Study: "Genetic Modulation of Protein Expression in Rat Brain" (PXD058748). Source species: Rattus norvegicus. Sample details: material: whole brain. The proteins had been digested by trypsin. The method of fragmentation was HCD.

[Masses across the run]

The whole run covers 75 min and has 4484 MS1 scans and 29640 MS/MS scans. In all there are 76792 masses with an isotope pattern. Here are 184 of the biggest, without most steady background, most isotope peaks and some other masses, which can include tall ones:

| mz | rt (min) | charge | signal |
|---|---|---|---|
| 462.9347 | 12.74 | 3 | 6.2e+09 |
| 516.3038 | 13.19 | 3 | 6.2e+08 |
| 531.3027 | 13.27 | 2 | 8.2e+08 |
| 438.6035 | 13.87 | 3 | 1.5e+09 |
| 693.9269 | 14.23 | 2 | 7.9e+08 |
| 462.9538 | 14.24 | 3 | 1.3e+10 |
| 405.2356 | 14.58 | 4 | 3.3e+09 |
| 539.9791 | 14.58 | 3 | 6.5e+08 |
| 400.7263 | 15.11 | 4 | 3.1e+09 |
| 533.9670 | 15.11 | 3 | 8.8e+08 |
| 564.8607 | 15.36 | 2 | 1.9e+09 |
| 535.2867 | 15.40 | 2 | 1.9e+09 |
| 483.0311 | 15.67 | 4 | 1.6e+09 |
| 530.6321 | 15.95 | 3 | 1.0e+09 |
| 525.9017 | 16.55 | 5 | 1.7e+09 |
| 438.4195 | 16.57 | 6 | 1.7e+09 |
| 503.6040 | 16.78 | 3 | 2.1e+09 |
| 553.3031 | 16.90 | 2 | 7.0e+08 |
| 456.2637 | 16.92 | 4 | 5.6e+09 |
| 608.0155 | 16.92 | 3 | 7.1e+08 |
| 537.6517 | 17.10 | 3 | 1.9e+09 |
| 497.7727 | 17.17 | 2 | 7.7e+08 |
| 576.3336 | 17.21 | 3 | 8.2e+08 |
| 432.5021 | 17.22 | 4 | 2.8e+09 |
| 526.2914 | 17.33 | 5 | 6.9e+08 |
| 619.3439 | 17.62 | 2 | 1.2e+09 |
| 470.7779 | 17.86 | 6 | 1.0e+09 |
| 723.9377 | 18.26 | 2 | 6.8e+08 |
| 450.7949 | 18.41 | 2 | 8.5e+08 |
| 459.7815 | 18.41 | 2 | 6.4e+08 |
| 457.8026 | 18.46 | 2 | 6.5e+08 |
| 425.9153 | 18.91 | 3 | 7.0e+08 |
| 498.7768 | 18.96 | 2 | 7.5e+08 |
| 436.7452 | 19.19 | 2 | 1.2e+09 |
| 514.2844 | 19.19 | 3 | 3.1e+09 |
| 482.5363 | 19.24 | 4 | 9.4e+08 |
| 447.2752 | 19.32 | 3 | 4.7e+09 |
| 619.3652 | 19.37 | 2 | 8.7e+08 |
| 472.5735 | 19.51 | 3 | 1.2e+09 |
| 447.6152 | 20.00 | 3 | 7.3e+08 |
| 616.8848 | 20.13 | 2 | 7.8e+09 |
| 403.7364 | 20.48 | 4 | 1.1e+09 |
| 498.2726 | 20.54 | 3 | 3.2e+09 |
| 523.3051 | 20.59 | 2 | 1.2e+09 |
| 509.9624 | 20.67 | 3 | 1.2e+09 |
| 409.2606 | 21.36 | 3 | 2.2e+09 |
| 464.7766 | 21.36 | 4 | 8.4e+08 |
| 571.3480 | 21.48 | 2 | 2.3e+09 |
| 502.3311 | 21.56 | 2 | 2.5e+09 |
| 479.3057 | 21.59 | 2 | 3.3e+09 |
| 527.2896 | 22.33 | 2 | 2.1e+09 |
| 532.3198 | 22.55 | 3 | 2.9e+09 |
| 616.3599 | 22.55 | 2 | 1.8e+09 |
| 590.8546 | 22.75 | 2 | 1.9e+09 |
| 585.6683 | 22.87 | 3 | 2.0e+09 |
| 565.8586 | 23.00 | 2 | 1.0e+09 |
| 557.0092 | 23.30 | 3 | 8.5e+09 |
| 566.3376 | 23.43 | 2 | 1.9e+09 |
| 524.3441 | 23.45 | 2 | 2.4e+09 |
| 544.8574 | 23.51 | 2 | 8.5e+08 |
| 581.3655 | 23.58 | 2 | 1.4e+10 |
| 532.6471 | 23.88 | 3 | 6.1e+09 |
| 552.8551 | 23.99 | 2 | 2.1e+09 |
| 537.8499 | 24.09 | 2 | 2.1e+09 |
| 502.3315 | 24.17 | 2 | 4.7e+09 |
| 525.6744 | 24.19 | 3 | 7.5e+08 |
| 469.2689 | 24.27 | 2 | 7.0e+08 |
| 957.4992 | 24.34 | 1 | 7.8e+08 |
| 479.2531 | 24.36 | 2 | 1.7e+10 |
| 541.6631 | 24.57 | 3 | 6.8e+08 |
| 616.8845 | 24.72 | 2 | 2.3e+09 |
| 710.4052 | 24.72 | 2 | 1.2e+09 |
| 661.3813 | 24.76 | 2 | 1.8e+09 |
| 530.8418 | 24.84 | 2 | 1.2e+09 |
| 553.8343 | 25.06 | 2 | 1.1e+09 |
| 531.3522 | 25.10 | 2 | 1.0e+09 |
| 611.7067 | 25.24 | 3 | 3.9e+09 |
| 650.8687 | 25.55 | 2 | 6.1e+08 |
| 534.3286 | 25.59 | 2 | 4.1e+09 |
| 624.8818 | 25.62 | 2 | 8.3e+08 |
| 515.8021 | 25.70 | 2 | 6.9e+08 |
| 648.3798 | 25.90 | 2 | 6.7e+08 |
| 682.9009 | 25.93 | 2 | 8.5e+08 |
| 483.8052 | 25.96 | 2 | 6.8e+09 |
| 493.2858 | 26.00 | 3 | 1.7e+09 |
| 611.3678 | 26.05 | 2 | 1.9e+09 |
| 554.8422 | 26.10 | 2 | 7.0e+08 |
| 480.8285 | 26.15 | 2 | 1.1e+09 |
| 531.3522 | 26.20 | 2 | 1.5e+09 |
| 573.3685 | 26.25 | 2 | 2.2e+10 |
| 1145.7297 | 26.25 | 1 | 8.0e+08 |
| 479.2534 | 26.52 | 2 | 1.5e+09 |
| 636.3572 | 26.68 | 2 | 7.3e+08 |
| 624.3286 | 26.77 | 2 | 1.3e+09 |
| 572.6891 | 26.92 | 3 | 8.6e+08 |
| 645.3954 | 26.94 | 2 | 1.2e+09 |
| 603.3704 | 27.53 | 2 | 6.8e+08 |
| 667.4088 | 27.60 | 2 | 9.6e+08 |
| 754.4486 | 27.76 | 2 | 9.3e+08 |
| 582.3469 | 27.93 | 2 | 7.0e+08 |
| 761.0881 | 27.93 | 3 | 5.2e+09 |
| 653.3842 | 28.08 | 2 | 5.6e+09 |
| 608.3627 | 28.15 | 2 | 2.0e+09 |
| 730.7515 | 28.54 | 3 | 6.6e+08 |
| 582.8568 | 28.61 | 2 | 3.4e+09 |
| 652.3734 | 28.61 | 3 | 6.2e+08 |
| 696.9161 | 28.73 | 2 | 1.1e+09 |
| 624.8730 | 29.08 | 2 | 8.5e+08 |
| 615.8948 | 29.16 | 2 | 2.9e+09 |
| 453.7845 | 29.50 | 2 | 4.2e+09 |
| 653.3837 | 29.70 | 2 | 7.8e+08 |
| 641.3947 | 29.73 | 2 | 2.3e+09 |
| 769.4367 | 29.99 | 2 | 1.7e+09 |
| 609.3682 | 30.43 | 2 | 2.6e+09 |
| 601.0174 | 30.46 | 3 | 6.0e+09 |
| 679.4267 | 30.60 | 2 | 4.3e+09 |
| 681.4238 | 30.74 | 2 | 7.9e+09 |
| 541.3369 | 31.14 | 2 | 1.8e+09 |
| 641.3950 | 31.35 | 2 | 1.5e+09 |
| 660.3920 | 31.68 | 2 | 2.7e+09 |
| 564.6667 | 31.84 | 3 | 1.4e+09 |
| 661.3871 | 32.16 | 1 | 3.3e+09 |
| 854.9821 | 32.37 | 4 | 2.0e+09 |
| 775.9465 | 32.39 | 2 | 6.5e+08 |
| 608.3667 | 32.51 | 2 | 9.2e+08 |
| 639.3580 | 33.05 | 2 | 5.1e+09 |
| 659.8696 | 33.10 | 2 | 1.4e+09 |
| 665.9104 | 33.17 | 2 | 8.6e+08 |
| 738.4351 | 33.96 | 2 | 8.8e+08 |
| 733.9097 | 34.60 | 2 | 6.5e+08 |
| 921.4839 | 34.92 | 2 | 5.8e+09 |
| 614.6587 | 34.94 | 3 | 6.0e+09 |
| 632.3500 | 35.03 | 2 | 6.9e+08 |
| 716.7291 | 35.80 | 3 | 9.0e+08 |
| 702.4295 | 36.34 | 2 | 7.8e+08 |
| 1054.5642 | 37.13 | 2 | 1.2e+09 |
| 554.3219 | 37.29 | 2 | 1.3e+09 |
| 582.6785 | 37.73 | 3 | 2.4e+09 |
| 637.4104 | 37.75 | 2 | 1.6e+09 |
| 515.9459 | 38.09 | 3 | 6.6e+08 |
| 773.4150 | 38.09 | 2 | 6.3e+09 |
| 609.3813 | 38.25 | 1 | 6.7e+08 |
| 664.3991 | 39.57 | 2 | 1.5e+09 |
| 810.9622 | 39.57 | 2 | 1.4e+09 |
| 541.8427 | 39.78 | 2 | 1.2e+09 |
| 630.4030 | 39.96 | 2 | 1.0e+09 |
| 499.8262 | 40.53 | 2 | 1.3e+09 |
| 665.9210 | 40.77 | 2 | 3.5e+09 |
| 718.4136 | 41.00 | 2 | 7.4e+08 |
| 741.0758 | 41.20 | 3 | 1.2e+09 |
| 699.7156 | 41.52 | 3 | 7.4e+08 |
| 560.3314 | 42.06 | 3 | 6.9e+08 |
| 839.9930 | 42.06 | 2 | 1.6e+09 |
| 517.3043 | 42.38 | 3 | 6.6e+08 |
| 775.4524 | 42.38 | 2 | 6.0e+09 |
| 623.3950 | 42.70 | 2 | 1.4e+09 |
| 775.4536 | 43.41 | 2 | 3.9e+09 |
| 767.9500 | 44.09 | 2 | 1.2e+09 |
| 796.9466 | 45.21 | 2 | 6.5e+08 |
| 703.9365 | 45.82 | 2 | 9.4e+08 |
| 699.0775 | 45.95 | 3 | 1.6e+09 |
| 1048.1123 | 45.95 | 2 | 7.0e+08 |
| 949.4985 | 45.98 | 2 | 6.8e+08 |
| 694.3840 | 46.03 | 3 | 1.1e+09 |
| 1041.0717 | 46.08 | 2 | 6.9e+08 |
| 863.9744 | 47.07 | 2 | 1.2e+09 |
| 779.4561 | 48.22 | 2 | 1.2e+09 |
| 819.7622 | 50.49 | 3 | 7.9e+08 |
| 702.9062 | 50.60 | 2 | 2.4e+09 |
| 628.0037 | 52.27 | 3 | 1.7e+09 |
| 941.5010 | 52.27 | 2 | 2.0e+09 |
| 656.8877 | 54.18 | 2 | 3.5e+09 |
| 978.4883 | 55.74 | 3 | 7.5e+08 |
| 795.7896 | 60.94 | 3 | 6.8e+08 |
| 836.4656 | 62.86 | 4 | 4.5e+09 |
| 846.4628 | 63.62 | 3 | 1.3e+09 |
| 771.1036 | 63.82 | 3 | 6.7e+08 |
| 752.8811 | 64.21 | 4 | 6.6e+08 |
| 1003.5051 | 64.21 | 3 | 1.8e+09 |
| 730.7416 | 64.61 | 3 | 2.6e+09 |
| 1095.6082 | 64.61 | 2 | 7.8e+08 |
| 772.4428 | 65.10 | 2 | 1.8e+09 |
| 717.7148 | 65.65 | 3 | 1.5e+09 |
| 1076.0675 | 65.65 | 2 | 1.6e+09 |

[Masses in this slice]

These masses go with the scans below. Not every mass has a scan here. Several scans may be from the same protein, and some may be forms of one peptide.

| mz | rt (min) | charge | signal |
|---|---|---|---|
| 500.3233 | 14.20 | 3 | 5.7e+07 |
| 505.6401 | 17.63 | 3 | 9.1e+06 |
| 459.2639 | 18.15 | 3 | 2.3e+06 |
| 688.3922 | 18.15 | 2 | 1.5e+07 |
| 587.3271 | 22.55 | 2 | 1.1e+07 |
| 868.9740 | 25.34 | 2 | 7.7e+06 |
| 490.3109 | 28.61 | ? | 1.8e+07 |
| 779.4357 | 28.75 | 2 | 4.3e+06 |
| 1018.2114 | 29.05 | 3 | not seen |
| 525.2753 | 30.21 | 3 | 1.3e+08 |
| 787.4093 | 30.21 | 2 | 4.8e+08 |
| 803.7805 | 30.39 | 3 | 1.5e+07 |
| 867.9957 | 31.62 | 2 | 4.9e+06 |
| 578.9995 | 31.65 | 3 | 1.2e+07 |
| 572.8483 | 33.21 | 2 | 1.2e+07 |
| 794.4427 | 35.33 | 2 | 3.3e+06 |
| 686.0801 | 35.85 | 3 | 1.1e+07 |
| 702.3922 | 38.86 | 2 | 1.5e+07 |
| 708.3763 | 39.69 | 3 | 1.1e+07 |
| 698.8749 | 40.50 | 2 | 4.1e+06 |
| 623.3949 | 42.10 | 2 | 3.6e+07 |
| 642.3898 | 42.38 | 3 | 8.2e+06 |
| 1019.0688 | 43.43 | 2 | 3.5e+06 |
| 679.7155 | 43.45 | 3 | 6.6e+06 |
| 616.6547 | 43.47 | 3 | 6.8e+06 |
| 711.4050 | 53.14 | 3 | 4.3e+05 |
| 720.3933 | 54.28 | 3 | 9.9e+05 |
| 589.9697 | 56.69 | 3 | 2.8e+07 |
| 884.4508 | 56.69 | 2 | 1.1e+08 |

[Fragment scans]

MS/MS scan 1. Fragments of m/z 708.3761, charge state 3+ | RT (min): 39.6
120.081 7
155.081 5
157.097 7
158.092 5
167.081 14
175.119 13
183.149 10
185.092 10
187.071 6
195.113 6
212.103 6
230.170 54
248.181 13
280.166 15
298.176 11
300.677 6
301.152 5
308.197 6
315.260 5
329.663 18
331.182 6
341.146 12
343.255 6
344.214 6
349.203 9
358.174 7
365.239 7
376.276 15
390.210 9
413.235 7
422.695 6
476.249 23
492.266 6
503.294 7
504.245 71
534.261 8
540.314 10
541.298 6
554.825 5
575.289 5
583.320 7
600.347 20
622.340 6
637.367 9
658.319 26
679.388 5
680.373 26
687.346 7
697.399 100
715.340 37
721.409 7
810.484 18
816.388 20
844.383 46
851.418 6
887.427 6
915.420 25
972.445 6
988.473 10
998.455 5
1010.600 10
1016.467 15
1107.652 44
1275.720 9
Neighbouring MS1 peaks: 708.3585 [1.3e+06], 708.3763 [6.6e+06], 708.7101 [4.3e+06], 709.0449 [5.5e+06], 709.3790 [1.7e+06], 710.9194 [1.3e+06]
Rank 1: [TMT6plex]-GGC[Carbamidomethyl]PGGEATPSLLPPLGGTR [confident, 99%]
Protein: Transcription factor BTF3 (Btf3, A6I541)
Identified fragments:
y1 175.119
y4 390.210
y5 503.294
y6 600.347
y6^2 300.677
y7 697.399
y7^2 349.203
y8 810.484
y10 1010.600
y11 1107.652
b2 344.214
b3 504.245
b5 658.319
b6 715.340
b7 844.383
b8 915.420
b9 1016.467
y1-NH3 158.092
y6-NH3 583.320
y7-H2O 679.388
y7-NH3 680.373
b9-H2O 998.455
a3 476.249
a6 687.346
a7 816.388
a8 887.427
a9 988.473
int. PG 155.081
int. PS-CO 157.097
int. PS-H2O 167.081
int. PS 185.092
int. GE 187.071
int. PP 195.113
int. PGG 212.103
int. PSL-H2O 280.166
int. PSL 298.176
int. LPP 308.197
int. PGGE 341.146
whole tag 230.170

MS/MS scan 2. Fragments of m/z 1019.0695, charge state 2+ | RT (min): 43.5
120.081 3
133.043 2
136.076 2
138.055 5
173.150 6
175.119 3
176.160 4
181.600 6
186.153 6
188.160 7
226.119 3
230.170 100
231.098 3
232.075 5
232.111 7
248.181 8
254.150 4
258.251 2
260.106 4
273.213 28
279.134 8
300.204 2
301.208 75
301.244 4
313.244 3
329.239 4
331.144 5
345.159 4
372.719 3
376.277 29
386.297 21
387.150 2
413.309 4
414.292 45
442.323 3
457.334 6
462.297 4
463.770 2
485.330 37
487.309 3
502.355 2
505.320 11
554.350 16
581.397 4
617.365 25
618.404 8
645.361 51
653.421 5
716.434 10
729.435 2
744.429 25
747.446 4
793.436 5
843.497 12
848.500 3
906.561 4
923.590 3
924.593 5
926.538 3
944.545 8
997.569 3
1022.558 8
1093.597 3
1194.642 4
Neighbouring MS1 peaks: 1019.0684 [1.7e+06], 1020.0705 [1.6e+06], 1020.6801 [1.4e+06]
Rank 1: [TMT6plex]-AIAC[Carbamidomethyl]VVTASSTELEK[TMT6plex] [confident, 99%]
Protein: Ecm29 proteasome adaptor and scaffold (Ecpas, A0A8I6A123)
Identified fragments:
y1 376.277
y2 505.320
y3 618.404
y4 747.446
y5 848.500
y7 1022.558
y8 1093.597
y9 1194.642
b1 301.208
b2 414.292
b3 485.330
b4 645.361
b5 744.429
b6 843.497
b7 944.545
y2-H2O 487.309
y4-H2O 729.435
b7-H2O 926.538
b8-H2O 997.569
a1 273.213
a2 386.297
a3 457.334
a4 617.365
a5 716.434
int. TE 231.098
int. AC[Carbamidomethyl] 232.075
int. C[Carbamidomethyl]V-CO 232.111
int. C[Carbamidomethyl]V 260.106
int. AC[Carbamidomethyl]V 331.144
int. IAC[Carbamidomethyl] 345.159
C(cam) immonium 133.043
whole tag 230.170

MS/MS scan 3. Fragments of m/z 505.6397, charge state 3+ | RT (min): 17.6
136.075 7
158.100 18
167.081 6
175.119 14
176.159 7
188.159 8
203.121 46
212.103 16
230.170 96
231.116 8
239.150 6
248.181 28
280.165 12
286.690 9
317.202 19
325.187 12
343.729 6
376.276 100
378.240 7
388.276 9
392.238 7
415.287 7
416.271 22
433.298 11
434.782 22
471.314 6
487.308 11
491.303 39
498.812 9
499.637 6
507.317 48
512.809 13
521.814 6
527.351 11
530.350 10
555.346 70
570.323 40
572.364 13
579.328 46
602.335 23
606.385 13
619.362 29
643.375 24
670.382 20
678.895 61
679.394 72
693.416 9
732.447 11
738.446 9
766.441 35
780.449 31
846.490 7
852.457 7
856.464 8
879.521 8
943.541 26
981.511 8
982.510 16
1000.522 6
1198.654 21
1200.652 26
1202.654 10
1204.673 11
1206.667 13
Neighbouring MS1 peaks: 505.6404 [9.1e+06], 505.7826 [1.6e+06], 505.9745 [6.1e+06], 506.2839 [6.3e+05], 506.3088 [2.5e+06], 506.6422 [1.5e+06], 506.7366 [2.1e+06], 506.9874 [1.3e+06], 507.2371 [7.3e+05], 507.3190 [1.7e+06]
Rank 1: [TMT6plex]-SVRPNLQDK[TMT6plex] [confident, 99%]
Protein: Sorbin and SH3 domain containing 2 (Sorbs2, A0ABK0LBD9)
Identified fragments:
y1 376.276
y2 491.303
y3 619.362
y4 732.447
y5 846.490
y6 943.541
b1 317.202
b2 416.271
b3^2 286.690
b5^2 392.238
b7^2 512.809
b8^2 570.323
y3-NH3 602.335
b3-NH3 555.346
b5-NH3 766.441
b6-NH3 879.521
a2 388.276
precursor-H2O^3 499.637
int. PNL 325.187
whole tag 230.170

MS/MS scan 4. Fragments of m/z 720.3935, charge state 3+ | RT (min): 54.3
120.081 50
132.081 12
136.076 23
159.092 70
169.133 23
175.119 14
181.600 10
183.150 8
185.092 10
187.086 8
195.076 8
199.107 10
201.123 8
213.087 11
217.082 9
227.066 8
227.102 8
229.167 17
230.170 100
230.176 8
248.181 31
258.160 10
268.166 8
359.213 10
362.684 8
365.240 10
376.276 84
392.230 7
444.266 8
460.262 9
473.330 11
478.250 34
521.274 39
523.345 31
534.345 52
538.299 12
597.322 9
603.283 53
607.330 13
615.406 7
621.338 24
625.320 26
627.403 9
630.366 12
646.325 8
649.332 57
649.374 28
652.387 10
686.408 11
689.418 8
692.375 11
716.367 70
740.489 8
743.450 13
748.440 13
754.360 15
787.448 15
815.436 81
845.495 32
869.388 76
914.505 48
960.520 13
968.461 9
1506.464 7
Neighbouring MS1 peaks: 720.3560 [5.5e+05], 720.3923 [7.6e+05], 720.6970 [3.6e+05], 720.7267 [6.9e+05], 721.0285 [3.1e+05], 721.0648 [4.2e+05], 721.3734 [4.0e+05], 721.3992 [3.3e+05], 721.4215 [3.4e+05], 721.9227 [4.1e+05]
Rank 1: [TMT6plex]-EEDLVVWVDPVDGTK[TMT6plex] [confident, 99%]
Protein: 3'(2'),5'-bisphosphate nucleotidase 1 (Bpnt1, Q9Z1N4)
Identified fragments:
y1 376.276
y3 534.345
y4 649.374
y5 748.440
y6 845.495
y7 960.520
b1 359.213
b3 603.283
b4 716.367
b5 815.436
b6 914.505
a2 460.262
W immonium 159.092
whole tag 230.170

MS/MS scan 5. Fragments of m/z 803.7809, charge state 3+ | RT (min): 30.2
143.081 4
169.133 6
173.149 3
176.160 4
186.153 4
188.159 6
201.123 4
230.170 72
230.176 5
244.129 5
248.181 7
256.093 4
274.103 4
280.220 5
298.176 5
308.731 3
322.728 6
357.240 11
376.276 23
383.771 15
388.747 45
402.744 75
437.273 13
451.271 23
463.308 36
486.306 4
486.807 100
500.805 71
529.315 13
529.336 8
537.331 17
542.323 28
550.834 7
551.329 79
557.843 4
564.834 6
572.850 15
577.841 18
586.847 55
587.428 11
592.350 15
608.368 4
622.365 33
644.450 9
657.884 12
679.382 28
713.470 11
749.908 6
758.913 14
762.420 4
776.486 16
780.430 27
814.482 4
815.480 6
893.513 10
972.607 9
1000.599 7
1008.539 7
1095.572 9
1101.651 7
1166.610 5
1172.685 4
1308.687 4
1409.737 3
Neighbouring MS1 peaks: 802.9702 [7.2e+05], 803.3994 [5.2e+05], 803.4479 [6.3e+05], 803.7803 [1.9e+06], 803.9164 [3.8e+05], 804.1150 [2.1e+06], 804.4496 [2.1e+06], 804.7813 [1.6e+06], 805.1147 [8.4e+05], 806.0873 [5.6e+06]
Rank 1: [TMT6plex]-K[TMT6plex]GC[Carbamidomethyl]PVTAAASDLTSESK[TMT6plex] [confident, 99%]
Protein: Holocytochrome c-type synthase (Hccs, D3ZL85)
Identified fragments:
y1 376.276
y2 463.308
y3 592.350
y4 679.382
y5 780.430
y6 893.513
y7 1008.539
y8 1095.572
y9 1166.610
y11 1308.687
y12 1409.737
b1 587.428
b2 644.450
b2^2 322.728
b3^2 402.744
b4^2 451.271
b5 1000.599
b5^2 500.805
b6 1101.651
b6^2 551.329
b7 1172.685
b7^2 586.847
b8^2 622.365
b9^2 657.884
b11^2 758.913
y5-H2O 762.420
b6-H2O^2 542.323
b7-H2O^2 577.841
b11-H2O^2 749.908
a3 776.486
a5 972.607
int. AA 143.081
int. VT 201.123
int. TAA 244.129
int. ASD-H2O 256.093
int. ASD 274.103
int. PVT 298.176
whole tag 230.170

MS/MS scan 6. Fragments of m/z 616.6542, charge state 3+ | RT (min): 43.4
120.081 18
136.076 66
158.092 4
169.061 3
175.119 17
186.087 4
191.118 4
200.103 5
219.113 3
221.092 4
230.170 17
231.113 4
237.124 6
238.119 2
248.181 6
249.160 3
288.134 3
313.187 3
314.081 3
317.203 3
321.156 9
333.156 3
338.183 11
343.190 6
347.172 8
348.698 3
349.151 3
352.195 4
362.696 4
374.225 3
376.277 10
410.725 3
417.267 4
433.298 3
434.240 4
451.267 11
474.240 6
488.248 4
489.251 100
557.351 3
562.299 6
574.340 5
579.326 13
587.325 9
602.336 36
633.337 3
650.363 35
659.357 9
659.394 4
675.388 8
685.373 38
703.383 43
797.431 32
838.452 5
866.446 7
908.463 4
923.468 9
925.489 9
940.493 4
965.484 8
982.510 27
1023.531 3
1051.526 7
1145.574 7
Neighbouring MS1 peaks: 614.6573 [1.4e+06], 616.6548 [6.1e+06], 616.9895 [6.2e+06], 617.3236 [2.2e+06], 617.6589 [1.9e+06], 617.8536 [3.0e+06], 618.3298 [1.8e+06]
Rank 1: [TMT6plex]-SGDITYGQFAQLYR [confident, 99%]
Protein: 1-phosphatidylinositol 4,5-bisphosphate phosphodiesterase gamma-1 (Plcg1, P10686)
Identified fragments:
y1 175.119
y2 338.183
y3 451.267
y4 579.326
y5 650.363
y6 797.431
y7 925.489
y8 982.510
y9 1145.574
b1 317.203
b2 374.225
b3 489.251
b4 602.336
b5 703.383
b6 866.446
b7 923.468
b8 1051.526
y1-NH3 158.092
y2-NH3 321.156
y3-NH3 434.240
y4-NH3 562.299
y5-NH3 633.337
y7-NH3 908.463
y8-NH3 965.484
b5-H2O 685.373
a4 574.340
a5 675.388
a6 838.452
a8 1023.531
int. GQ 186.087
int. FA-CO 191.118
int. AQ 200.103
int. FA 219.113
int. YG 221.092
int. AQL 313.187
int. GQF 333.156
int. QFA 347.172
int. YGQ 349.151
F immonium 120.081
Y immonium 136.076
whole tag 230.170

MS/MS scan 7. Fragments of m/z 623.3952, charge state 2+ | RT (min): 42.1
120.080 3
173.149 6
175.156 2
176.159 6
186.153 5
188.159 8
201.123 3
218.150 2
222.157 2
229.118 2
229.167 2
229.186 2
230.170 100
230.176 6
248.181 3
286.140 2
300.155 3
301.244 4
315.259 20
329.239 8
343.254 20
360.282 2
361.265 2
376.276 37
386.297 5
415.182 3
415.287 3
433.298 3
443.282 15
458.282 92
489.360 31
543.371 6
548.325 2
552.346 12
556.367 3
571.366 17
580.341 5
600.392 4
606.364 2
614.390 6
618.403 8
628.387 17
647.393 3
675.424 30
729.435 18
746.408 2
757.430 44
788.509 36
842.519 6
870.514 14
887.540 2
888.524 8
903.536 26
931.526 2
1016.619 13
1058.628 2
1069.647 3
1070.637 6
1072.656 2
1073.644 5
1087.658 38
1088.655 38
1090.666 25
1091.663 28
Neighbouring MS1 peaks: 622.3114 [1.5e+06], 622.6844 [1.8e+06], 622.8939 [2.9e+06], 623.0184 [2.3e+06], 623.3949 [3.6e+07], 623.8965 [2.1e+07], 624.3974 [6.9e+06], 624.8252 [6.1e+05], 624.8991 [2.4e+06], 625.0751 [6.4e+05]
Rank 1: [TMT6plex]-LDLGELK[TMT6plex] [likely, 80%] / [TMT6plex]-LDIGEIK[TMT6plex] [unlikely, 20%]
I/L variants: identical fragment masses.
Protein: Leucine-rich repeat-containing protein 4B (Lrrc4b, P0CC10) (or a close relative)
Identified fragments, assuming the first:
y1 376.276
y2 489.360
y3 618.403
y4 675.424
y5 788.509
y6 903.536
b1 343.254
b2 458.282
b3 571.366
b4 628.387
b5 757.430
b6 870.514
y3-H2O 600.392
a1 315.259
a3 543.371
a5 729.435
a6 842.519
precursor-H2O^2 614.390
int. DL-CO 201.123
int. DL 229.118
int. DLG 286.140
int. LGE 300.155
int. DLGE 415.182
whole tag 230.170

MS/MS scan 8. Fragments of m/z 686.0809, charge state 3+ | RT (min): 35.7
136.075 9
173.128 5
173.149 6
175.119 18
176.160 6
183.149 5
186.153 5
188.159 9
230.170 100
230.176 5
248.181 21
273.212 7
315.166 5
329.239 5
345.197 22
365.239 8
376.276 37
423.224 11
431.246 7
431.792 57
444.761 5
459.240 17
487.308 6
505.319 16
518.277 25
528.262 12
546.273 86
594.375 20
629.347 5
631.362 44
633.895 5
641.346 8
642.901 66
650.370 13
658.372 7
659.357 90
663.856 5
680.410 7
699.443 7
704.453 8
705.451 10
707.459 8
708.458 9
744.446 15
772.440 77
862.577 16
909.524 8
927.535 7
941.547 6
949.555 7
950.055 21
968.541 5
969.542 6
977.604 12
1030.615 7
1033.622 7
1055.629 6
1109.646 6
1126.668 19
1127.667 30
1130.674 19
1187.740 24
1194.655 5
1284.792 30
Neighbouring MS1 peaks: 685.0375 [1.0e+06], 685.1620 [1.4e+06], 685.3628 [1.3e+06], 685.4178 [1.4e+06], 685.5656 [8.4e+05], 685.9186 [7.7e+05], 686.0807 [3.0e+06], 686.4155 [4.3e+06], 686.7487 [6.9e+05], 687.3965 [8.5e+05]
Rank 1: [TMT6plex]-DNSILPPLDK[TMT6plex]EK[TMT6plex] [confident, 99%]
Protein: Tight junction protein ZO-1 (Tjp1, A0A0G2K2P5)
Identified fragments:
y1 376.276
y2 505.319
y3 862.577
y3^2 431.792
y4 977.604
y6 1187.740
y6^2 594.375
y7 1284.792
y7^2 642.901
y8^2 699.443
b1 345.197
b2 459.240
b3 546.273
b4 659.357
b5 772.440
b9 1194.655
y2-H2O 487.308
y7-H2O^2 633.895
b3-H2O 528.262
b4-H2O 641.346
a2 431.246
a3 518.277
a4 631.362
a5 744.446
precursor-NH3^3 680.410
int. NSI 315.166
int. PPLD 423.224
int. PPLDK[TMT6plex]E 909.524
whole tag 230.170

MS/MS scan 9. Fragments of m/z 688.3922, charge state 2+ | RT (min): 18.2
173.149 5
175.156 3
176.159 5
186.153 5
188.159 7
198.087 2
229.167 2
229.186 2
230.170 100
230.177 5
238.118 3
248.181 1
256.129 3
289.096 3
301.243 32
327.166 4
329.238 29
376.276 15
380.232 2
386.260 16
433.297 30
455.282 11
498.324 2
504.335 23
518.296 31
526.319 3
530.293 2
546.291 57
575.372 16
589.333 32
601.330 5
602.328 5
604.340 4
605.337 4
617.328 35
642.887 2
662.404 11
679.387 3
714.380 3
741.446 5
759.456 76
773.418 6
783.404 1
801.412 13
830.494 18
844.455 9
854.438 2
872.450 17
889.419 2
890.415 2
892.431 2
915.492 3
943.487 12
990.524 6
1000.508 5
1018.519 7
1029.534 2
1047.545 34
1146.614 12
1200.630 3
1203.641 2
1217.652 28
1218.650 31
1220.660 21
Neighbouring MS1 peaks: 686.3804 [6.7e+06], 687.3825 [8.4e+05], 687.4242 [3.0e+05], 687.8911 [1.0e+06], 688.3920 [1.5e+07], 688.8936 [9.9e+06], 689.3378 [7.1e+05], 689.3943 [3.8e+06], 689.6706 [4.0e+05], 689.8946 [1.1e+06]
Rank 1: [TMT6plex]-VGC[Carbamidomethyl]APSAAGK[TMT6plex] [confident, 99%]
Protein: Neurexin-2 (Nrxn2, Q63374)
Identified fragments:
y1 376.276
y2 433.297
y3 504.335
y4 575.372
y5 662.404
y6 759.456
y6^2 380.232
y7 830.494
y8 990.524
y9 1047.545
b1 329.238
b2 386.260
b3 546.291
b4 617.328
b5 714.380
b6 801.412
b7 872.450
b8 943.487
b9 1000.508
y6-H2O 741.446
y9-H2O 1029.534
b6-H2O 783.404
b7-H2O 854.438
a1 301.243
a3 518.296
a4 589.333
a6 773.418
a7 844.455
a8 915.492
precursor-H2O^2 679.387
int. APS-H2O 238.118
int. APS 256.129
int. GC[Carbamidomethyl]A 289.096
int. APSA 327.166
whole tag 230.170

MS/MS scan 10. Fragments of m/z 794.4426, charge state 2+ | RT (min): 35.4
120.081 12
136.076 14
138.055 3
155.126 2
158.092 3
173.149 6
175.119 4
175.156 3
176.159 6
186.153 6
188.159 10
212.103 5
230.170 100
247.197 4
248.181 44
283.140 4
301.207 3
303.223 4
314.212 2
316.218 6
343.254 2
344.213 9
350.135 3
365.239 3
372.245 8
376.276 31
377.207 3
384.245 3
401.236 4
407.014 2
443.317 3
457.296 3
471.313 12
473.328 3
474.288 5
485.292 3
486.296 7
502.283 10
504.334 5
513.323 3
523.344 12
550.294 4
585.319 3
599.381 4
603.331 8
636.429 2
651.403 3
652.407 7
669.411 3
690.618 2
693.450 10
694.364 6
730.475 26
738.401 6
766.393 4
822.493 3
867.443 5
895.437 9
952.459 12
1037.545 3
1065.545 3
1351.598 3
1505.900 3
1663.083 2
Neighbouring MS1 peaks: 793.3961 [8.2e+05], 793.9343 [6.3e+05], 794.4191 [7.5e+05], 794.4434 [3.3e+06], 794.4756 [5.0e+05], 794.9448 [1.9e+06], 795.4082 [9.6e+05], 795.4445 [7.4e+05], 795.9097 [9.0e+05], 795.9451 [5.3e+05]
Rank 1: [TMT6plex]-NGTTYEGIFK[TMT6plex] [confident, 99%]
Protein: Ataxin 2-like (Atxn2l, A0A0G2JYE0)
Identified fragments:
y1 376.276
y2 523.344
y3 636.429
y4 693.450
y5 822.493
b1 344.213
b2 401.236
b3 502.283
b4 603.331
b5 766.393
b6 895.437
b7 952.459
b8 1065.545
b4-H2O 585.319
a1 316.218
a3 474.288
a5 738.401
a6 867.443
a8 1037.545
int. YEG 350.135
F immonium 120.081
Y immonium 136.076
whole tag 230.170

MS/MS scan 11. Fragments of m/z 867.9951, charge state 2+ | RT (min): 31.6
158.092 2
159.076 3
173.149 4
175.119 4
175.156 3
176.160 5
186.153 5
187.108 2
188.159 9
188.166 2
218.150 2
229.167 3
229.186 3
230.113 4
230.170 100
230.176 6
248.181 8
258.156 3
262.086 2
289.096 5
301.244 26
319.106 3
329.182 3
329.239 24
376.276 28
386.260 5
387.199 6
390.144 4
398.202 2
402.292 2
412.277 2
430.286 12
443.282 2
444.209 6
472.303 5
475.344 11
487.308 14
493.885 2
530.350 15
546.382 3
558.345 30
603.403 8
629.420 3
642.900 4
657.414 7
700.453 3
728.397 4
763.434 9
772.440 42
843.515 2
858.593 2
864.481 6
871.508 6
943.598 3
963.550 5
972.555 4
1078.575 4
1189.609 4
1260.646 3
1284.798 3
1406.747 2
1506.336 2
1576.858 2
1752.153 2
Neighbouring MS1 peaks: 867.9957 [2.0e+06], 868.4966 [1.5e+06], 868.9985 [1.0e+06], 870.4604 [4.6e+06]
Rank 1: [TMT6plex]-VTGAVDVTC[Carbamidomethyl]GAVK[TMT6plex] [confident, 99%]
Protein: Perilipin (Plin3, A0A8I6A147)
Identified fragments:
y1 376.276
y2 475.344
y3 546.382
y4 603.403
y5 763.434
y6 864.481
y7 963.550
y8 1078.575
y12 1406.747
b1 329.239
b2 430.286
b3 487.308
b4 558.345
b5 657.414
b6 772.440
b7 871.508
b8 972.555
b10 1189.609
b11 1260.646
b2-H2O 412.277
a1 301.244
a2 402.292
a4 530.350
a5 629.420
a7 843.515
int. TG 159.076
int. TGA 230.113
int. TC[Carbamidomethyl] 262.086
int. C[Carbamidomethyl]GA 289.096
int. TC[Carbamidomethyl]G 319.106
int. TGAV 329.182
int. TC[Carbamidomethyl]GA 390.144
whole tag 230.170

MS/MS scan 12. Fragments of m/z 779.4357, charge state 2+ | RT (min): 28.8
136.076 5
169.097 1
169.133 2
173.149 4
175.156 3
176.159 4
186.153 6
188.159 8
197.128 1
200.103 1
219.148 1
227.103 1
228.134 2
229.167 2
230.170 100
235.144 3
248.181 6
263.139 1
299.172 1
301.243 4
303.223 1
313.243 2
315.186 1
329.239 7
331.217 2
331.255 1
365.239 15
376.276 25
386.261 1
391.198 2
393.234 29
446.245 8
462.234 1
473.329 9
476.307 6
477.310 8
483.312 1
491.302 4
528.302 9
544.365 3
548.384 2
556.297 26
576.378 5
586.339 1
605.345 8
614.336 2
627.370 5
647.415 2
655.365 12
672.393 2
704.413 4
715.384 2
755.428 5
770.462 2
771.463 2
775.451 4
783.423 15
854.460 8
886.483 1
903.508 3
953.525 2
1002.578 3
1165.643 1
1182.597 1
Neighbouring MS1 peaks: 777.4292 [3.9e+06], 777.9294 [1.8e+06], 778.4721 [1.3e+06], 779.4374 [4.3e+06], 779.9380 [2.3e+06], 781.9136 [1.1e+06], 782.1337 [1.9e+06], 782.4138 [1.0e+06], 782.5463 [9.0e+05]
Rank 1: [TMT6plex]-YYVQAVNDK[TMT6plex] [confident, 99%]
Protein: Sidekick cell adhesion molecule 2 (Sdk2, A0A0G2K999)
Identified fragments:
y1 376.276
y2 491.302
y3 605.345
y4 704.413
y5 775.451
y6 903.508
y7 1002.578
y8 1165.643
b1 393.234
b2 556.297
b3 655.365
b4 783.423
b5 854.460
b6 953.525
b8 1182.597
y6-NH3 886.483
a1 365.239
a2 528.302
a3 627.370
a4 755.428
int. QA 200.103
int. VQ 228.134
int. YV-CO 235.144
int. YV 263.139
int. VQA 299.172
int. YVQ 391.198
int. YVQA 462.234
Y immonium 136.076
whole tag 230.170
Likely also present: [TMT6plex]-TDPATPVVK[TMT6plex]PVPEAPK[TMT6plex], 3+, precursor 778.47. Ions: b2 446.245, y2 473.329, y3 544.365, b4 614.336, b5 715.384, y5 770.462

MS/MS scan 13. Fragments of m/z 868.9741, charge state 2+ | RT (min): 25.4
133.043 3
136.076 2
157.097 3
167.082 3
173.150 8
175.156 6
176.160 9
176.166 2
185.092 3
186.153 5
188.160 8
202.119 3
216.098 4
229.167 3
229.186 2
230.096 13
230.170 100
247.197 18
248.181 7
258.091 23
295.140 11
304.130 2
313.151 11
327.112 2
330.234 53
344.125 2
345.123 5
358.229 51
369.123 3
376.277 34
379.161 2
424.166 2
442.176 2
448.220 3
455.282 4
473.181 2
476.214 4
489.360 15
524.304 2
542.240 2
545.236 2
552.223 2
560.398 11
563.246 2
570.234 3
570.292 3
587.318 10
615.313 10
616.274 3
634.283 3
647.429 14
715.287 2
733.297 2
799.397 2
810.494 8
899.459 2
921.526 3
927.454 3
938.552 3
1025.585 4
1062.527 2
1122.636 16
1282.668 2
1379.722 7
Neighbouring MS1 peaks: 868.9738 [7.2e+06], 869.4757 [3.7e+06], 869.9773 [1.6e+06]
Rank 1: [TMT6plex]-QPC[Carbamidomethyl]PSQYSAIK[TMT6plex] [confident, 99%]
Protein: 3'(2'),5'-bisphosphate nucleotidase 1 (Bpnt1, Q9Z1N4)
Identified fragments:
y1 376.277
y2 489.360
y3 560.398
y4 647.429
y5 810.494
y6 938.552
y7 1025.585
y8 1122.636
y9 1282.668
y10 1379.722
b1 358.229
b2 455.282
b3 615.313
b5 799.397
b6 927.454
y6-NH3 921.526
a1 330.234
a3 587.318
a6 899.459
int. PS-CO 157.097
int. PS-H2O 167.082
int. PS 185.092
int. SQ 216.098
int. PC[Carbamidomethyl]-CO 230.096
int. PC[Carbamidomethyl] 258.091
int. PSQ-H2O 295.140
int. PSQ 313.151
int. C[Carbamidomethyl]PS-H2O 327.112
int. C[Carbamidomethyl]PS 345.123
int. SQY 379.161
int. PC[Carbamidomethyl]PS 442.176
int. C[Carbamidomethyl]PSQ 473.181
int. PSQY 476.214
int. PSQYS 563.246
int. PC[Carbamidomethyl]PSQ 570.234
int. PSQYSA 634.283
int. PC[Carbamidomethyl]PSQY 733.297
C(cam) immonium 133.043
Y immonium 136.076
whole tag 230.170

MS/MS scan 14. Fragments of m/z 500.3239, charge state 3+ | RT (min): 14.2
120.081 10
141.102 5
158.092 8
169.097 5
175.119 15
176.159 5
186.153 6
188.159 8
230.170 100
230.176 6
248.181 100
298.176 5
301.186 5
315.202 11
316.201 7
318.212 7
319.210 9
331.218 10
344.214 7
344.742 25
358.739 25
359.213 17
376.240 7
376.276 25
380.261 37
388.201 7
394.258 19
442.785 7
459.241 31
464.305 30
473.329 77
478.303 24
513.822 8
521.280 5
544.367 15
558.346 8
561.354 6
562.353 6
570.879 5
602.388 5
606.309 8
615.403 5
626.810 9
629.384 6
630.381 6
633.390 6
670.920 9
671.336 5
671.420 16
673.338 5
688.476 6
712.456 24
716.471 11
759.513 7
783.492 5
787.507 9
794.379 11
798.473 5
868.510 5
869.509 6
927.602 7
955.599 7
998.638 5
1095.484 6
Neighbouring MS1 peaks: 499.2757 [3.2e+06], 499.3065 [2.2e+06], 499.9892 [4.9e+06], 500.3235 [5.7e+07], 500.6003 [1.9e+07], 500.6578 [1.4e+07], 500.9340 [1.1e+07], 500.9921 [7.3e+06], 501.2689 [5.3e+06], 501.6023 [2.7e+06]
Rank 1: [TMT6plex]-EK[TMT6plex]APAAPK[TMT6plex] [confident, 99%]
Protein: Neurexin-2 (Nrxn2, Q63374)
Identified fragments:
y1 376.276
y2 473.329
y3 544.367
y4 615.403
y5 712.456
y6 783.492
y7^2 570.879
b1 359.213
b2 716.471
b2^2 358.739
b3 787.507
b3^2 394.258
b4^2 442.785
b5 955.599
b5^2 478.303
b6^2 513.822
b7^2 562.353
a1 331.218
a2 688.476
a3 759.513
a5 927.602
whole tag 230.170

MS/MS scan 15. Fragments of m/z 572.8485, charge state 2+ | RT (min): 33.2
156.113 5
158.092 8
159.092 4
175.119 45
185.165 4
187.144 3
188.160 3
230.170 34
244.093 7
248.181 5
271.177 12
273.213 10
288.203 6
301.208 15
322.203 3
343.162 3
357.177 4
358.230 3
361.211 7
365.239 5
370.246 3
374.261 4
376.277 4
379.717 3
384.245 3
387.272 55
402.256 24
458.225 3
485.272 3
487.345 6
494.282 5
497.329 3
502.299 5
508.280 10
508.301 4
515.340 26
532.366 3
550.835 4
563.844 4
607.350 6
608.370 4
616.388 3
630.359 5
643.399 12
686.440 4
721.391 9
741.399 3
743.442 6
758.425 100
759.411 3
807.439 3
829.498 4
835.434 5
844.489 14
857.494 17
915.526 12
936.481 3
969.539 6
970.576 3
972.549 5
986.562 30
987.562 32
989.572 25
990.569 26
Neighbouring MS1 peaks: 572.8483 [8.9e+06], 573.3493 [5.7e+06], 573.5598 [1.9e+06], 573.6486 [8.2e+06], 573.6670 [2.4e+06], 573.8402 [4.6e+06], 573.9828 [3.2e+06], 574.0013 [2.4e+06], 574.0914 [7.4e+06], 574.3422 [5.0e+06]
Rank 1: [TMT6plex]-ATIQDVLR [likely, 65%] / [TMT6plex]-ATLQDVIR [unlikely, 30%]
I/L variants: identical fragment masses.
Protein: AP-2 complex subunit alpha-2 (Ap2a2, P18484) (or a close relative)
Identified fragments, assuming the first:
y1 175.119
y2 288.203
y3 387.272
y4 502.299
y5 630.359
y6 743.442
y7 844.489
b1 301.208
b2 402.256
b3 515.340
b4 643.399
b5 758.425
b6 857.494
b7 970.576
y1-NH3 158.092
y2-NH3 271.177
y3-NH3 370.246
y4-NH3 485.272
b2-H2O 384.245
b3-H2O 497.329
b5-NH3 741.399
a1 273.213
a2 374.261
a3 487.345
a6 829.498
precursor-H2O^2 563.844
int. QD 244.093
int. QDV 343.162
int. IQD 357.177
int. TIQD 458.225
whole tag 230.170

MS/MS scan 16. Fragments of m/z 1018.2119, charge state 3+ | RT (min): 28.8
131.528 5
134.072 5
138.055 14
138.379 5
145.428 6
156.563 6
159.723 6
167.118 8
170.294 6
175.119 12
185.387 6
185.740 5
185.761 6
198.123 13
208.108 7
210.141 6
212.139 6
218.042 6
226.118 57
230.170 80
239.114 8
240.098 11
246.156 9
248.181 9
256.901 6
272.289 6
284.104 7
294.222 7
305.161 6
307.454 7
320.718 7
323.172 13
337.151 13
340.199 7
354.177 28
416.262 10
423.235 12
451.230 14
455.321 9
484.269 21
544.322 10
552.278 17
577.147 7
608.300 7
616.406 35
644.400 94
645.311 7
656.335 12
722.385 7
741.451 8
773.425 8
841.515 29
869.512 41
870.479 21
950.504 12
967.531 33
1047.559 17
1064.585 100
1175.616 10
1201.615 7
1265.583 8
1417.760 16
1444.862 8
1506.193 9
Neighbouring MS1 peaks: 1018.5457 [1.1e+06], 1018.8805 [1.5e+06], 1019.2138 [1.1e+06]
Rank 1: [Acetyl]-MLK[TMT6plex]PQPPQQTSQPQQPPPTQQAVAR [confident, 99%]
Protein: Ataxin 2-like (Atxn2l, A0A0G2JYE0)
Identified fragments:
y1 175.119
y2 246.156
y4 416.262
y5 544.322
y7 773.425
y8 870.479
y9 967.531
y9^2 484.269
y10 1064.585
y13 1417.760
b3 644.400
b4 741.451
b5 869.512
y9-NH3 950.504
y10-NH3 1047.559
y11-NH3 1175.616
a3 616.406
a5 841.515
int. PQ-CO 198.123
int. PQ 226.118
int. PQP 323.172
int. PQQ 354.177
int. QPPQ 451.230
int. K[TMT6plex]P 455.321
int. PPQQT 552.278
whole tag 230.170

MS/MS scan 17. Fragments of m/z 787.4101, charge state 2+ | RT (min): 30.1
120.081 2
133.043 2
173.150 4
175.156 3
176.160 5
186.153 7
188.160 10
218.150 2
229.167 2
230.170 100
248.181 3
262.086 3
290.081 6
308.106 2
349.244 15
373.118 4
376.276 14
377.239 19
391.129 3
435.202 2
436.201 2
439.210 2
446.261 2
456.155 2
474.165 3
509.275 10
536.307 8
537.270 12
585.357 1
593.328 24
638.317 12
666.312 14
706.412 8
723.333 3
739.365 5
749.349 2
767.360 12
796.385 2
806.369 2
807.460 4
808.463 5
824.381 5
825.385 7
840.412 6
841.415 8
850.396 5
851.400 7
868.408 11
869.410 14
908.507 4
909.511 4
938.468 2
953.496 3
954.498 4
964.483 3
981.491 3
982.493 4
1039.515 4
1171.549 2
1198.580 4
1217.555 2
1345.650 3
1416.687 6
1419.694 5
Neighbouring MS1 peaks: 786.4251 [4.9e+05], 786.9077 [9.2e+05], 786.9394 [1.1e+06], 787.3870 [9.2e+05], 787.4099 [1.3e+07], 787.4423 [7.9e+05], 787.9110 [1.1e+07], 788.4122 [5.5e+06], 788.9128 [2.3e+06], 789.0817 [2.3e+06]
Rank 1: [TMT6plex]-FC[Carbamidomethyl]ETTIGC[Carbamidomethyl]K[TMT6plex] [confident, 99%]
Protein: Glycerol-3-phosphate dehydrogenase [NAD(+)], cytoplasmic (Gpd1, O35077)
Identified fragments:
y1 376.276
y2 536.307
y3 593.328
y4 706.412
y5 807.460
y6 908.507
b1 377.239
b2 537.270
b3 666.312
b4 767.360
b5 868.408
b6 981.491
b4-H2O 749.349
b5-H2O 850.396
a1 349.244
a2 509.275
a3 638.317
a4 739.365
a5 840.412
a6 953.496
int. C[Carbamidomethyl]ET-H2O 373.118
int. C[Carbamidomethyl]ET 391.129
F immonium 120.081
C(cam) immonium 133.043
whole tag 230.170
y6 iso1 909.511

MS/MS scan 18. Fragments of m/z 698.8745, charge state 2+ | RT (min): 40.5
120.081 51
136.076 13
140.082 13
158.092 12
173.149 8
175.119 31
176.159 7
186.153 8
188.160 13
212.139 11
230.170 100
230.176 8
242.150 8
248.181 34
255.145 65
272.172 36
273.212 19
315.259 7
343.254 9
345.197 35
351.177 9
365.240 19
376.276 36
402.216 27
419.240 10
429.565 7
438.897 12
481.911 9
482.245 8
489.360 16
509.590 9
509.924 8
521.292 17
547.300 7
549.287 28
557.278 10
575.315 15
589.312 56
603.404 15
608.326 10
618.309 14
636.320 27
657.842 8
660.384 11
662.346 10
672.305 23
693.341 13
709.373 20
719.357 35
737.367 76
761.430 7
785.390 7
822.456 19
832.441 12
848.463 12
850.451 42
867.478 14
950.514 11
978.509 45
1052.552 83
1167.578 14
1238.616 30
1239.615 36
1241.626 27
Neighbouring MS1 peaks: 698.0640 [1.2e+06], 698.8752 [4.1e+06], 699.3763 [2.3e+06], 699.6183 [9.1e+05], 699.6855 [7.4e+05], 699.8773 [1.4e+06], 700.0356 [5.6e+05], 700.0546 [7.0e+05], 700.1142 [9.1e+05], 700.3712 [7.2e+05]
Rank 1: [TMT6plex]-DGFSTLQFPR [confident, 99%]
Protein: Disks large-associated protein 4 (Dlgap4, P97839)
Identified fragments:
y1 175.119
y2 272.172
y3 419.240
y4 547.300
y5 660.384
y6 761.430
y7 848.463
y9 1052.552
b1 345.197
b2 402.216
b3 549.287
b4 636.320
b5 737.367
b6 850.451
b7 978.509
y1-NH3 158.092
y2-NH3 255.145
b4-H2O 618.309
b5-H2O 719.357
b6-H2O 832.441
a3 521.292
a4 608.326
a5 709.373
a6 822.456
a7 950.514
int. LQ 242.150
F immonium 120.081
whole tag 230.170

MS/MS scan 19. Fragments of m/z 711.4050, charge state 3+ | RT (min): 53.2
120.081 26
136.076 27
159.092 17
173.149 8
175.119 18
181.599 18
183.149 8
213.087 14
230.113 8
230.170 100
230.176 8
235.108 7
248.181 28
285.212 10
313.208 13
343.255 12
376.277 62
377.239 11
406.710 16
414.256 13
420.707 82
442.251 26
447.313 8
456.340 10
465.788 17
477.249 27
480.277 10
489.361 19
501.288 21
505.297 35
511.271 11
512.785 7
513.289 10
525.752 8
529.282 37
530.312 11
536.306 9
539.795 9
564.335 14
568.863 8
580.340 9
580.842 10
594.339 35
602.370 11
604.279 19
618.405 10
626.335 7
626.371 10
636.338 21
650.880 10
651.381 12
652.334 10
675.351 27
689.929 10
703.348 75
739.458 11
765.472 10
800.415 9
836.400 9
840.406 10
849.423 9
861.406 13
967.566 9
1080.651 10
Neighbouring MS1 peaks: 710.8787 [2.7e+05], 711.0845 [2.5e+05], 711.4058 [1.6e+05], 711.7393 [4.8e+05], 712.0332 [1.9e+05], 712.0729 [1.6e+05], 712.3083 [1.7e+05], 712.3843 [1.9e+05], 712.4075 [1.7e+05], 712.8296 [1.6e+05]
Rank 1: [TMT6plex]-DDSGVHLVITTFELK[TMT6plex] [confident, 99%]
Protein: F-box and WD-40 domain protein 17 (Fbxw17, D3Z9G1)
Identified fragments:
y1 376.277
y2 489.361
y3 618.405
y4 765.472
y6 967.566
y7 1080.651
b4 604.279
b5 703.348
b6 840.406
b6^2 420.707
b7^2 477.249
a5 675.351
F immonium 120.081
whole tag 230.170

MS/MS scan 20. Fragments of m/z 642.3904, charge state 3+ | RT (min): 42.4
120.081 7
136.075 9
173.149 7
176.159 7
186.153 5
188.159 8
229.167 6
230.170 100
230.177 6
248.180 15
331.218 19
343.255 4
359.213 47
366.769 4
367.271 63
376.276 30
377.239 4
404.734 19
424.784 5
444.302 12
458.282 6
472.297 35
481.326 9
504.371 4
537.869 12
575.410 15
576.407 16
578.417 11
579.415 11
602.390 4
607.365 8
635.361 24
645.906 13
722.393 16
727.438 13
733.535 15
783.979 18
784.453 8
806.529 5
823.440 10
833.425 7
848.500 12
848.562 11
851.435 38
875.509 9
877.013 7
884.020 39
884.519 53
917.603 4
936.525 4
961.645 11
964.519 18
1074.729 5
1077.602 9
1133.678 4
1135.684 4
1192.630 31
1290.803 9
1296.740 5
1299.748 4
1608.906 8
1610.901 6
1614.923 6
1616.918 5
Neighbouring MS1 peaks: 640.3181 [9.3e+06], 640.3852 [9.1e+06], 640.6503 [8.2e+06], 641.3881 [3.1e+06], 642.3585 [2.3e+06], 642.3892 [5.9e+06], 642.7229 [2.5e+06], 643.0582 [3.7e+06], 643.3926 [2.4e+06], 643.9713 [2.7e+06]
Rank 1: [TMT6plex]-ELYSEILDK[TMT6plex]K[TMT6plex] [confident, 99%]
Protein: Large ribosomal subunit protein bL28m (Mrpl28, A6HD89)
Identified fragments:
y1 376.276
y2 733.535
y2^2 367.271
y3 848.562
y3^2 424.784
y4 961.645
y4^2 481.326
y5 1074.729
y5^2 537.869
y6^2 602.390
y7 1290.803
y7^2 645.906
y8^2 727.438
y9^2 783.979
b1 359.213
b2 472.297
b3 635.361
b4 722.393
b5 851.435
b6 964.519
b7 1077.602
b8 1192.630
b5-H2O 833.425
a1 331.218
a2 444.302
a3 607.365
a5 823.440
a6 936.525
Y immonium 136.075
whole tag 230.170

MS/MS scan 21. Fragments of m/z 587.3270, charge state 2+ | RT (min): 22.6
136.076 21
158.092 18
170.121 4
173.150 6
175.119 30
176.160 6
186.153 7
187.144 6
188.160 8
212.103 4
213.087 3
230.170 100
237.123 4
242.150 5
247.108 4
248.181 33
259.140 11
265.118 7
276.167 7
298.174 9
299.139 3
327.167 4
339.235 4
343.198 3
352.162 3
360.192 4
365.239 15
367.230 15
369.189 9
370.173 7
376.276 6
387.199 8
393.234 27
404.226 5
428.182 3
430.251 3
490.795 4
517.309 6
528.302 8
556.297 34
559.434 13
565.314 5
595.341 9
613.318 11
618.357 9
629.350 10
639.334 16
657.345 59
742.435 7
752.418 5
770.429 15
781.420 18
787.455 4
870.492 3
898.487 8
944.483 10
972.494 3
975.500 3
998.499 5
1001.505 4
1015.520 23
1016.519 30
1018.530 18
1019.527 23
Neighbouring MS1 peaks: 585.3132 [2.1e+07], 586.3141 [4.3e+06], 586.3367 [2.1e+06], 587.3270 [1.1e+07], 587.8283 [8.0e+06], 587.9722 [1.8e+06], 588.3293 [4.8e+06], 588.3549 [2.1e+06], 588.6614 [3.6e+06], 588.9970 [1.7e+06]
Rank 1: [TMT6plex]-YYTIQTR [confident, 99%]
Protein: Sidekick cell adhesion molecule 2 (Sdk2, A0A0G2K999)
Identified fragments:
y1 175.119
y2 276.167
y3 404.226
y4 517.309
y5 618.357
y6 781.420
b1 393.234
b2 556.297
b3 657.345
b4 770.429
b5 898.487
y1-NH3 158.092
y2-NH3 259.140
y3-NH3 387.199
b3-H2O 639.334
b4-H2O 752.418
a1 365.239
a2 528.302
a3 629.350
a4 742.435
a5 870.492
int. YT-CO 237.123
int. IQ 242.150
int. YT-H2O 247.108
int. YT 265.118
int. TIQ 343.198
Y immonium 136.076
whole tag 230.170

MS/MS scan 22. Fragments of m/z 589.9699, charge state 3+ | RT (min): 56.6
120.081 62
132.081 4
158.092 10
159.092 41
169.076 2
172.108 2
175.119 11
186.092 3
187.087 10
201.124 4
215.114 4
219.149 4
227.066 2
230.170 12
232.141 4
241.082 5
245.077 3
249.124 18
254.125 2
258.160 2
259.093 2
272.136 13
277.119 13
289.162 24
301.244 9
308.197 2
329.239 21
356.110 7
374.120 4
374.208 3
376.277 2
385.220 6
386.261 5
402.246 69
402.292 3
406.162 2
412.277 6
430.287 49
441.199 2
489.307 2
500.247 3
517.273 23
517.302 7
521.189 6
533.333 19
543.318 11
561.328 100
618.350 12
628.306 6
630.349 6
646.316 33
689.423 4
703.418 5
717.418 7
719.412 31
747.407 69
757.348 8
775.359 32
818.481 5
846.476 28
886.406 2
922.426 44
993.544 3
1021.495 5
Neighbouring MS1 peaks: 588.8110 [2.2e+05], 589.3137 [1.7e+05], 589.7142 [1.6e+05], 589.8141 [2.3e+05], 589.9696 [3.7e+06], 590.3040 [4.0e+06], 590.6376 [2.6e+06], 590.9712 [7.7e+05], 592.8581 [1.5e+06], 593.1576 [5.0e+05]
Rank 1: [TMT6plex]-VTMWVFEEDIGGR [confident, 99%]
Protein: Glycerol-3-phosphate dehydrogenase [NAD(+)], cytoplasmic (Gpd1, O35077)
Identified fragments:
y1 175.119
y2 232.141
y3 289.162
y4 402.246
y5 517.273
y6 646.316
y7 775.359
y8 922.426
y9 1021.495
b1 329.239
b2 430.287
b3 561.328
b4 747.407
b5 846.476
b6 993.544
y1-NH3 158.092
y2-NH3 215.114
y3-NH3 272.136
y4-NH3 385.220
y5-NH3 500.247
y6-H2O 628.306
y7-H2O 757.348
b2-H2O 412.277
b3-H2O 543.318
a1 301.244
a2 402.292
a3 533.333
a4 719.412
a5 818.481
int. ED-H2O 227.066
int. EE-H2O 241.082
int. ED 245.077
int. FE-CO 249.124
int. EE 259.093
int. FE 277.119
int. EED-H2O 356.110
int. EED 374.120
int. FEE 406.162
int. FEED 521.189
F immonium 120.081
W immonium 159.092
whole tag 230.170

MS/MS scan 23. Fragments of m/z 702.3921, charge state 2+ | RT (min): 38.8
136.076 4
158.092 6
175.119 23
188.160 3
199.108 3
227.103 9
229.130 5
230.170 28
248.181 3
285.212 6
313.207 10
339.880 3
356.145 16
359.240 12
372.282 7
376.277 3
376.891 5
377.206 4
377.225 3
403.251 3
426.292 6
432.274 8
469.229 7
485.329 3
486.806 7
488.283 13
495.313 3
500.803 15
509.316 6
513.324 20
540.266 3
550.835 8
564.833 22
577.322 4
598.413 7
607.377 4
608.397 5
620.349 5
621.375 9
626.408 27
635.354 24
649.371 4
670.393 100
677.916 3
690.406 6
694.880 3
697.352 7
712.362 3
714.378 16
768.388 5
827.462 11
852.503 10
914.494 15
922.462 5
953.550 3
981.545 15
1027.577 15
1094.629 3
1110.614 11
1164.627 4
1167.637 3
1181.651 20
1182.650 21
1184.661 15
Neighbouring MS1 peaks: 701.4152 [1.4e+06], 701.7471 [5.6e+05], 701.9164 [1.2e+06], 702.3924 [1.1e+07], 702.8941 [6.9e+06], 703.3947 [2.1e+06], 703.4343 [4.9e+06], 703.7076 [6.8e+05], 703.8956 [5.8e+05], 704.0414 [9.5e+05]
Rank 1: [TMT6plex]-M[Oxidation]LSLPEELAR [confident, 99%]
Protein: [Pyruvate dehydrogenase [acetyl-transferring]]-phosphatase 1, mitochondrial (Pdp1, O88483)
Identified fragments:
y1 175.119
y3 359.240
y4 488.283
y6 714.378
y7 827.462
y8 914.494
y9 1027.577
b1 377.206
b3 577.322
b4 690.406
y1-NH3 158.092
y2-NH3 229.130
y6-NH3 697.352
b2-CH4SO 426.292
b3-CH4SO 513.324
b4-CH4SO 626.408
b6-CH4SO 852.503
b7-CH4SO 981.545
b8-CH4SO 1094.629
precursor-CH4SO^2 670.393
int. PEE 356.145
int. LPEE 469.229
int. PEELA 540.266
whole tag 230.170

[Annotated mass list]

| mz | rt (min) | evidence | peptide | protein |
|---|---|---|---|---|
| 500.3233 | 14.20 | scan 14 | [TMT6plex]-EK[TMT6plex]APAAPK[TMT6plex] | Nrxn2 |
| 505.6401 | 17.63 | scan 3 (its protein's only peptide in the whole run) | [TMT6plex]-SVRPNLQDK[TMT6plex] | Sorbs2 (rests on one peptide) |
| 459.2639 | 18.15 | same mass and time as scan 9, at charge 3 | [TMT6plex]-VGC[Carbamidomethyl]APSAAGK[TMT6plex] | Nrxn2 |
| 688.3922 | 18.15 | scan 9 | [TMT6plex]-VGC[Carbamidomethyl]APSAAGK[TMT6plex] | Nrxn2 |
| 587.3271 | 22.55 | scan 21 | [TMT6plex]-YYTIQTR | Sdk2 |
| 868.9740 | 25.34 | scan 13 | [TMT6plex]-QPC[Carbamidomethyl]PSQYSAIK[TMT6plex] | Bpnt1 |
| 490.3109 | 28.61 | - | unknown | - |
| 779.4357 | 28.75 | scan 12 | [TMT6plex]-YYVQAVNDK[TMT6plex] | Sdk2 |
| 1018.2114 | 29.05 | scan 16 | [Acetyl]-MLK[TMT6plex]PQPPQQTSQPQQPPPTQQAVAR | Atxn2l |
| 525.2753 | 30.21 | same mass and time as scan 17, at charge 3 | [TMT6plex]-FC[Carbamidomethyl]ETTIGC[Carbamidomethyl]K[TMT6plex] | Gpd1 |
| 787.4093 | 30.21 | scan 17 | [TMT6plex]-FC[Carbamidomethyl]ETTIGC[Carbamidomethyl]K[TMT6plex] | Gpd1 |
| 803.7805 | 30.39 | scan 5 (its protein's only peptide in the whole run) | [TMT6plex]-K[TMT6plex]GC[Carbamidomethyl]PVTAAASDLTSESK[TMT6plex] | Hccs (rests on one peptide) |
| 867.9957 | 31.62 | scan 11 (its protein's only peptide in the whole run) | [TMT6plex]-VTGAVDVTC[Carbamidomethyl]GAVK[TMT6plex] | Plin3 (rests on one peptide) |
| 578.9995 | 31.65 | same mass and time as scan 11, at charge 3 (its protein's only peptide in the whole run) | [TMT6plex]-VTGAVDVTC[Carbamidomethyl]GAVK[TMT6plex] | Plin3 (rests on one peptide) |
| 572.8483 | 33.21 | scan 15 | [TMT6plex]-ATIQDVLR (I or L uncertain) | Ap2a2 (or a close relative) |
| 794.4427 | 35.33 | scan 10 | [TMT6plex]-NGTTYEGIFK[TMT6plex] | Atxn2l |
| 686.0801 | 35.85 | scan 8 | [TMT6plex]-DNSILPPLDK[TMT6plex]EK[TMT6plex] | Tjp1 |
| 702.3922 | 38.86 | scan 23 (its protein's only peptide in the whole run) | [TMT6plex]-M[Oxidation]LSLPEELAR | Pdp1 (rests on one peptide) |
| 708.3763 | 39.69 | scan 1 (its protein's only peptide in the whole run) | [TMT6plex]-GGC[Carbamidomethyl]PGGEATPSLLPPLGGTR | Btf3 (rests on one peptide) |
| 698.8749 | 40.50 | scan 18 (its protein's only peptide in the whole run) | [TMT6plex]-DGFSTLQFPR | Dlgap4 (rests on one peptide) |
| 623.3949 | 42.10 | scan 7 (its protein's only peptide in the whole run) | [TMT6plex]-LDLGELK[TMT6plex] (I or L uncertain) | Lrrc4b (or a close relative) (rests on one peptide) |
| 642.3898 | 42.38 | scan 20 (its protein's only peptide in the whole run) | [TMT6plex]-ELYSEILDK[TMT6plex]K[TMT6plex] | Mrpl28 (rests on one peptide) |
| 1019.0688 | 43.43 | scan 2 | [TMT6plex]-AIAC[Carbamidomethyl]VVTASSTELEK[TMT6plex] | Ecpas |
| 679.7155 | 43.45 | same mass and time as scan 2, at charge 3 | [TMT6plex]-AIAC[Carbamidomethyl]VVTASSTELEK[TMT6plex] | Ecpas |
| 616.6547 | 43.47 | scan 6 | [TMT6plex]-SGDITYGQFAQLYR | Plcg1 |
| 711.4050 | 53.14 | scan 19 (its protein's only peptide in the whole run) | [TMT6plex]-DDSGVHLVITTFELK[TMT6plex] | Fbxw17 (rests on one peptide) |
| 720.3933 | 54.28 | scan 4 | [TMT6plex]-EEDLVVWVDPVDGTK[TMT6plex] | Bpnt1 |
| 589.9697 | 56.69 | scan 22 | [TMT6plex]-VTMWVFEEDIGGR | Gpd1 |
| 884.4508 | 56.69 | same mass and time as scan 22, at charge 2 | [TMT6plex]-VTMWVFEEDIGGR | Gpd1 |

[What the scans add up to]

- Scans 4 and 13: 2 peptides of 3'(2'),5'-bisphosphate nucleotidase 1 (Bpnt1, Q9Z1N4). These scans cover residues 98-123 of its 308 residues.
- Scans 9 and 14: 2 peptides of Neurexin-2 (Nrxn2, Q63374). These scans cover residues 801-810 and 1693-1700 of its 1715 residues.
- Scans 10 and 16: 2 peptides of Ataxin 2-like (Atxn2l, A0A0G2JYE0). These scans cover residues 1-25 and 139-148 of its 1096 residues.
- Scans 12 and 21: 2 peptides of Sidekick cell adhesion molecule 2 (Sdk2, A0A0G2K999). These scans cover residues 184-192 and 1437-1443 of its 2175 residues.
- Scans 17 and 22: 2 peptides of Glycerol-3-phosphate dehydrogenase [NAD(+)], cytoplasmic (Gpd1, O35077). These scans cover residues 36-48 and 161-169 of its 349 residues.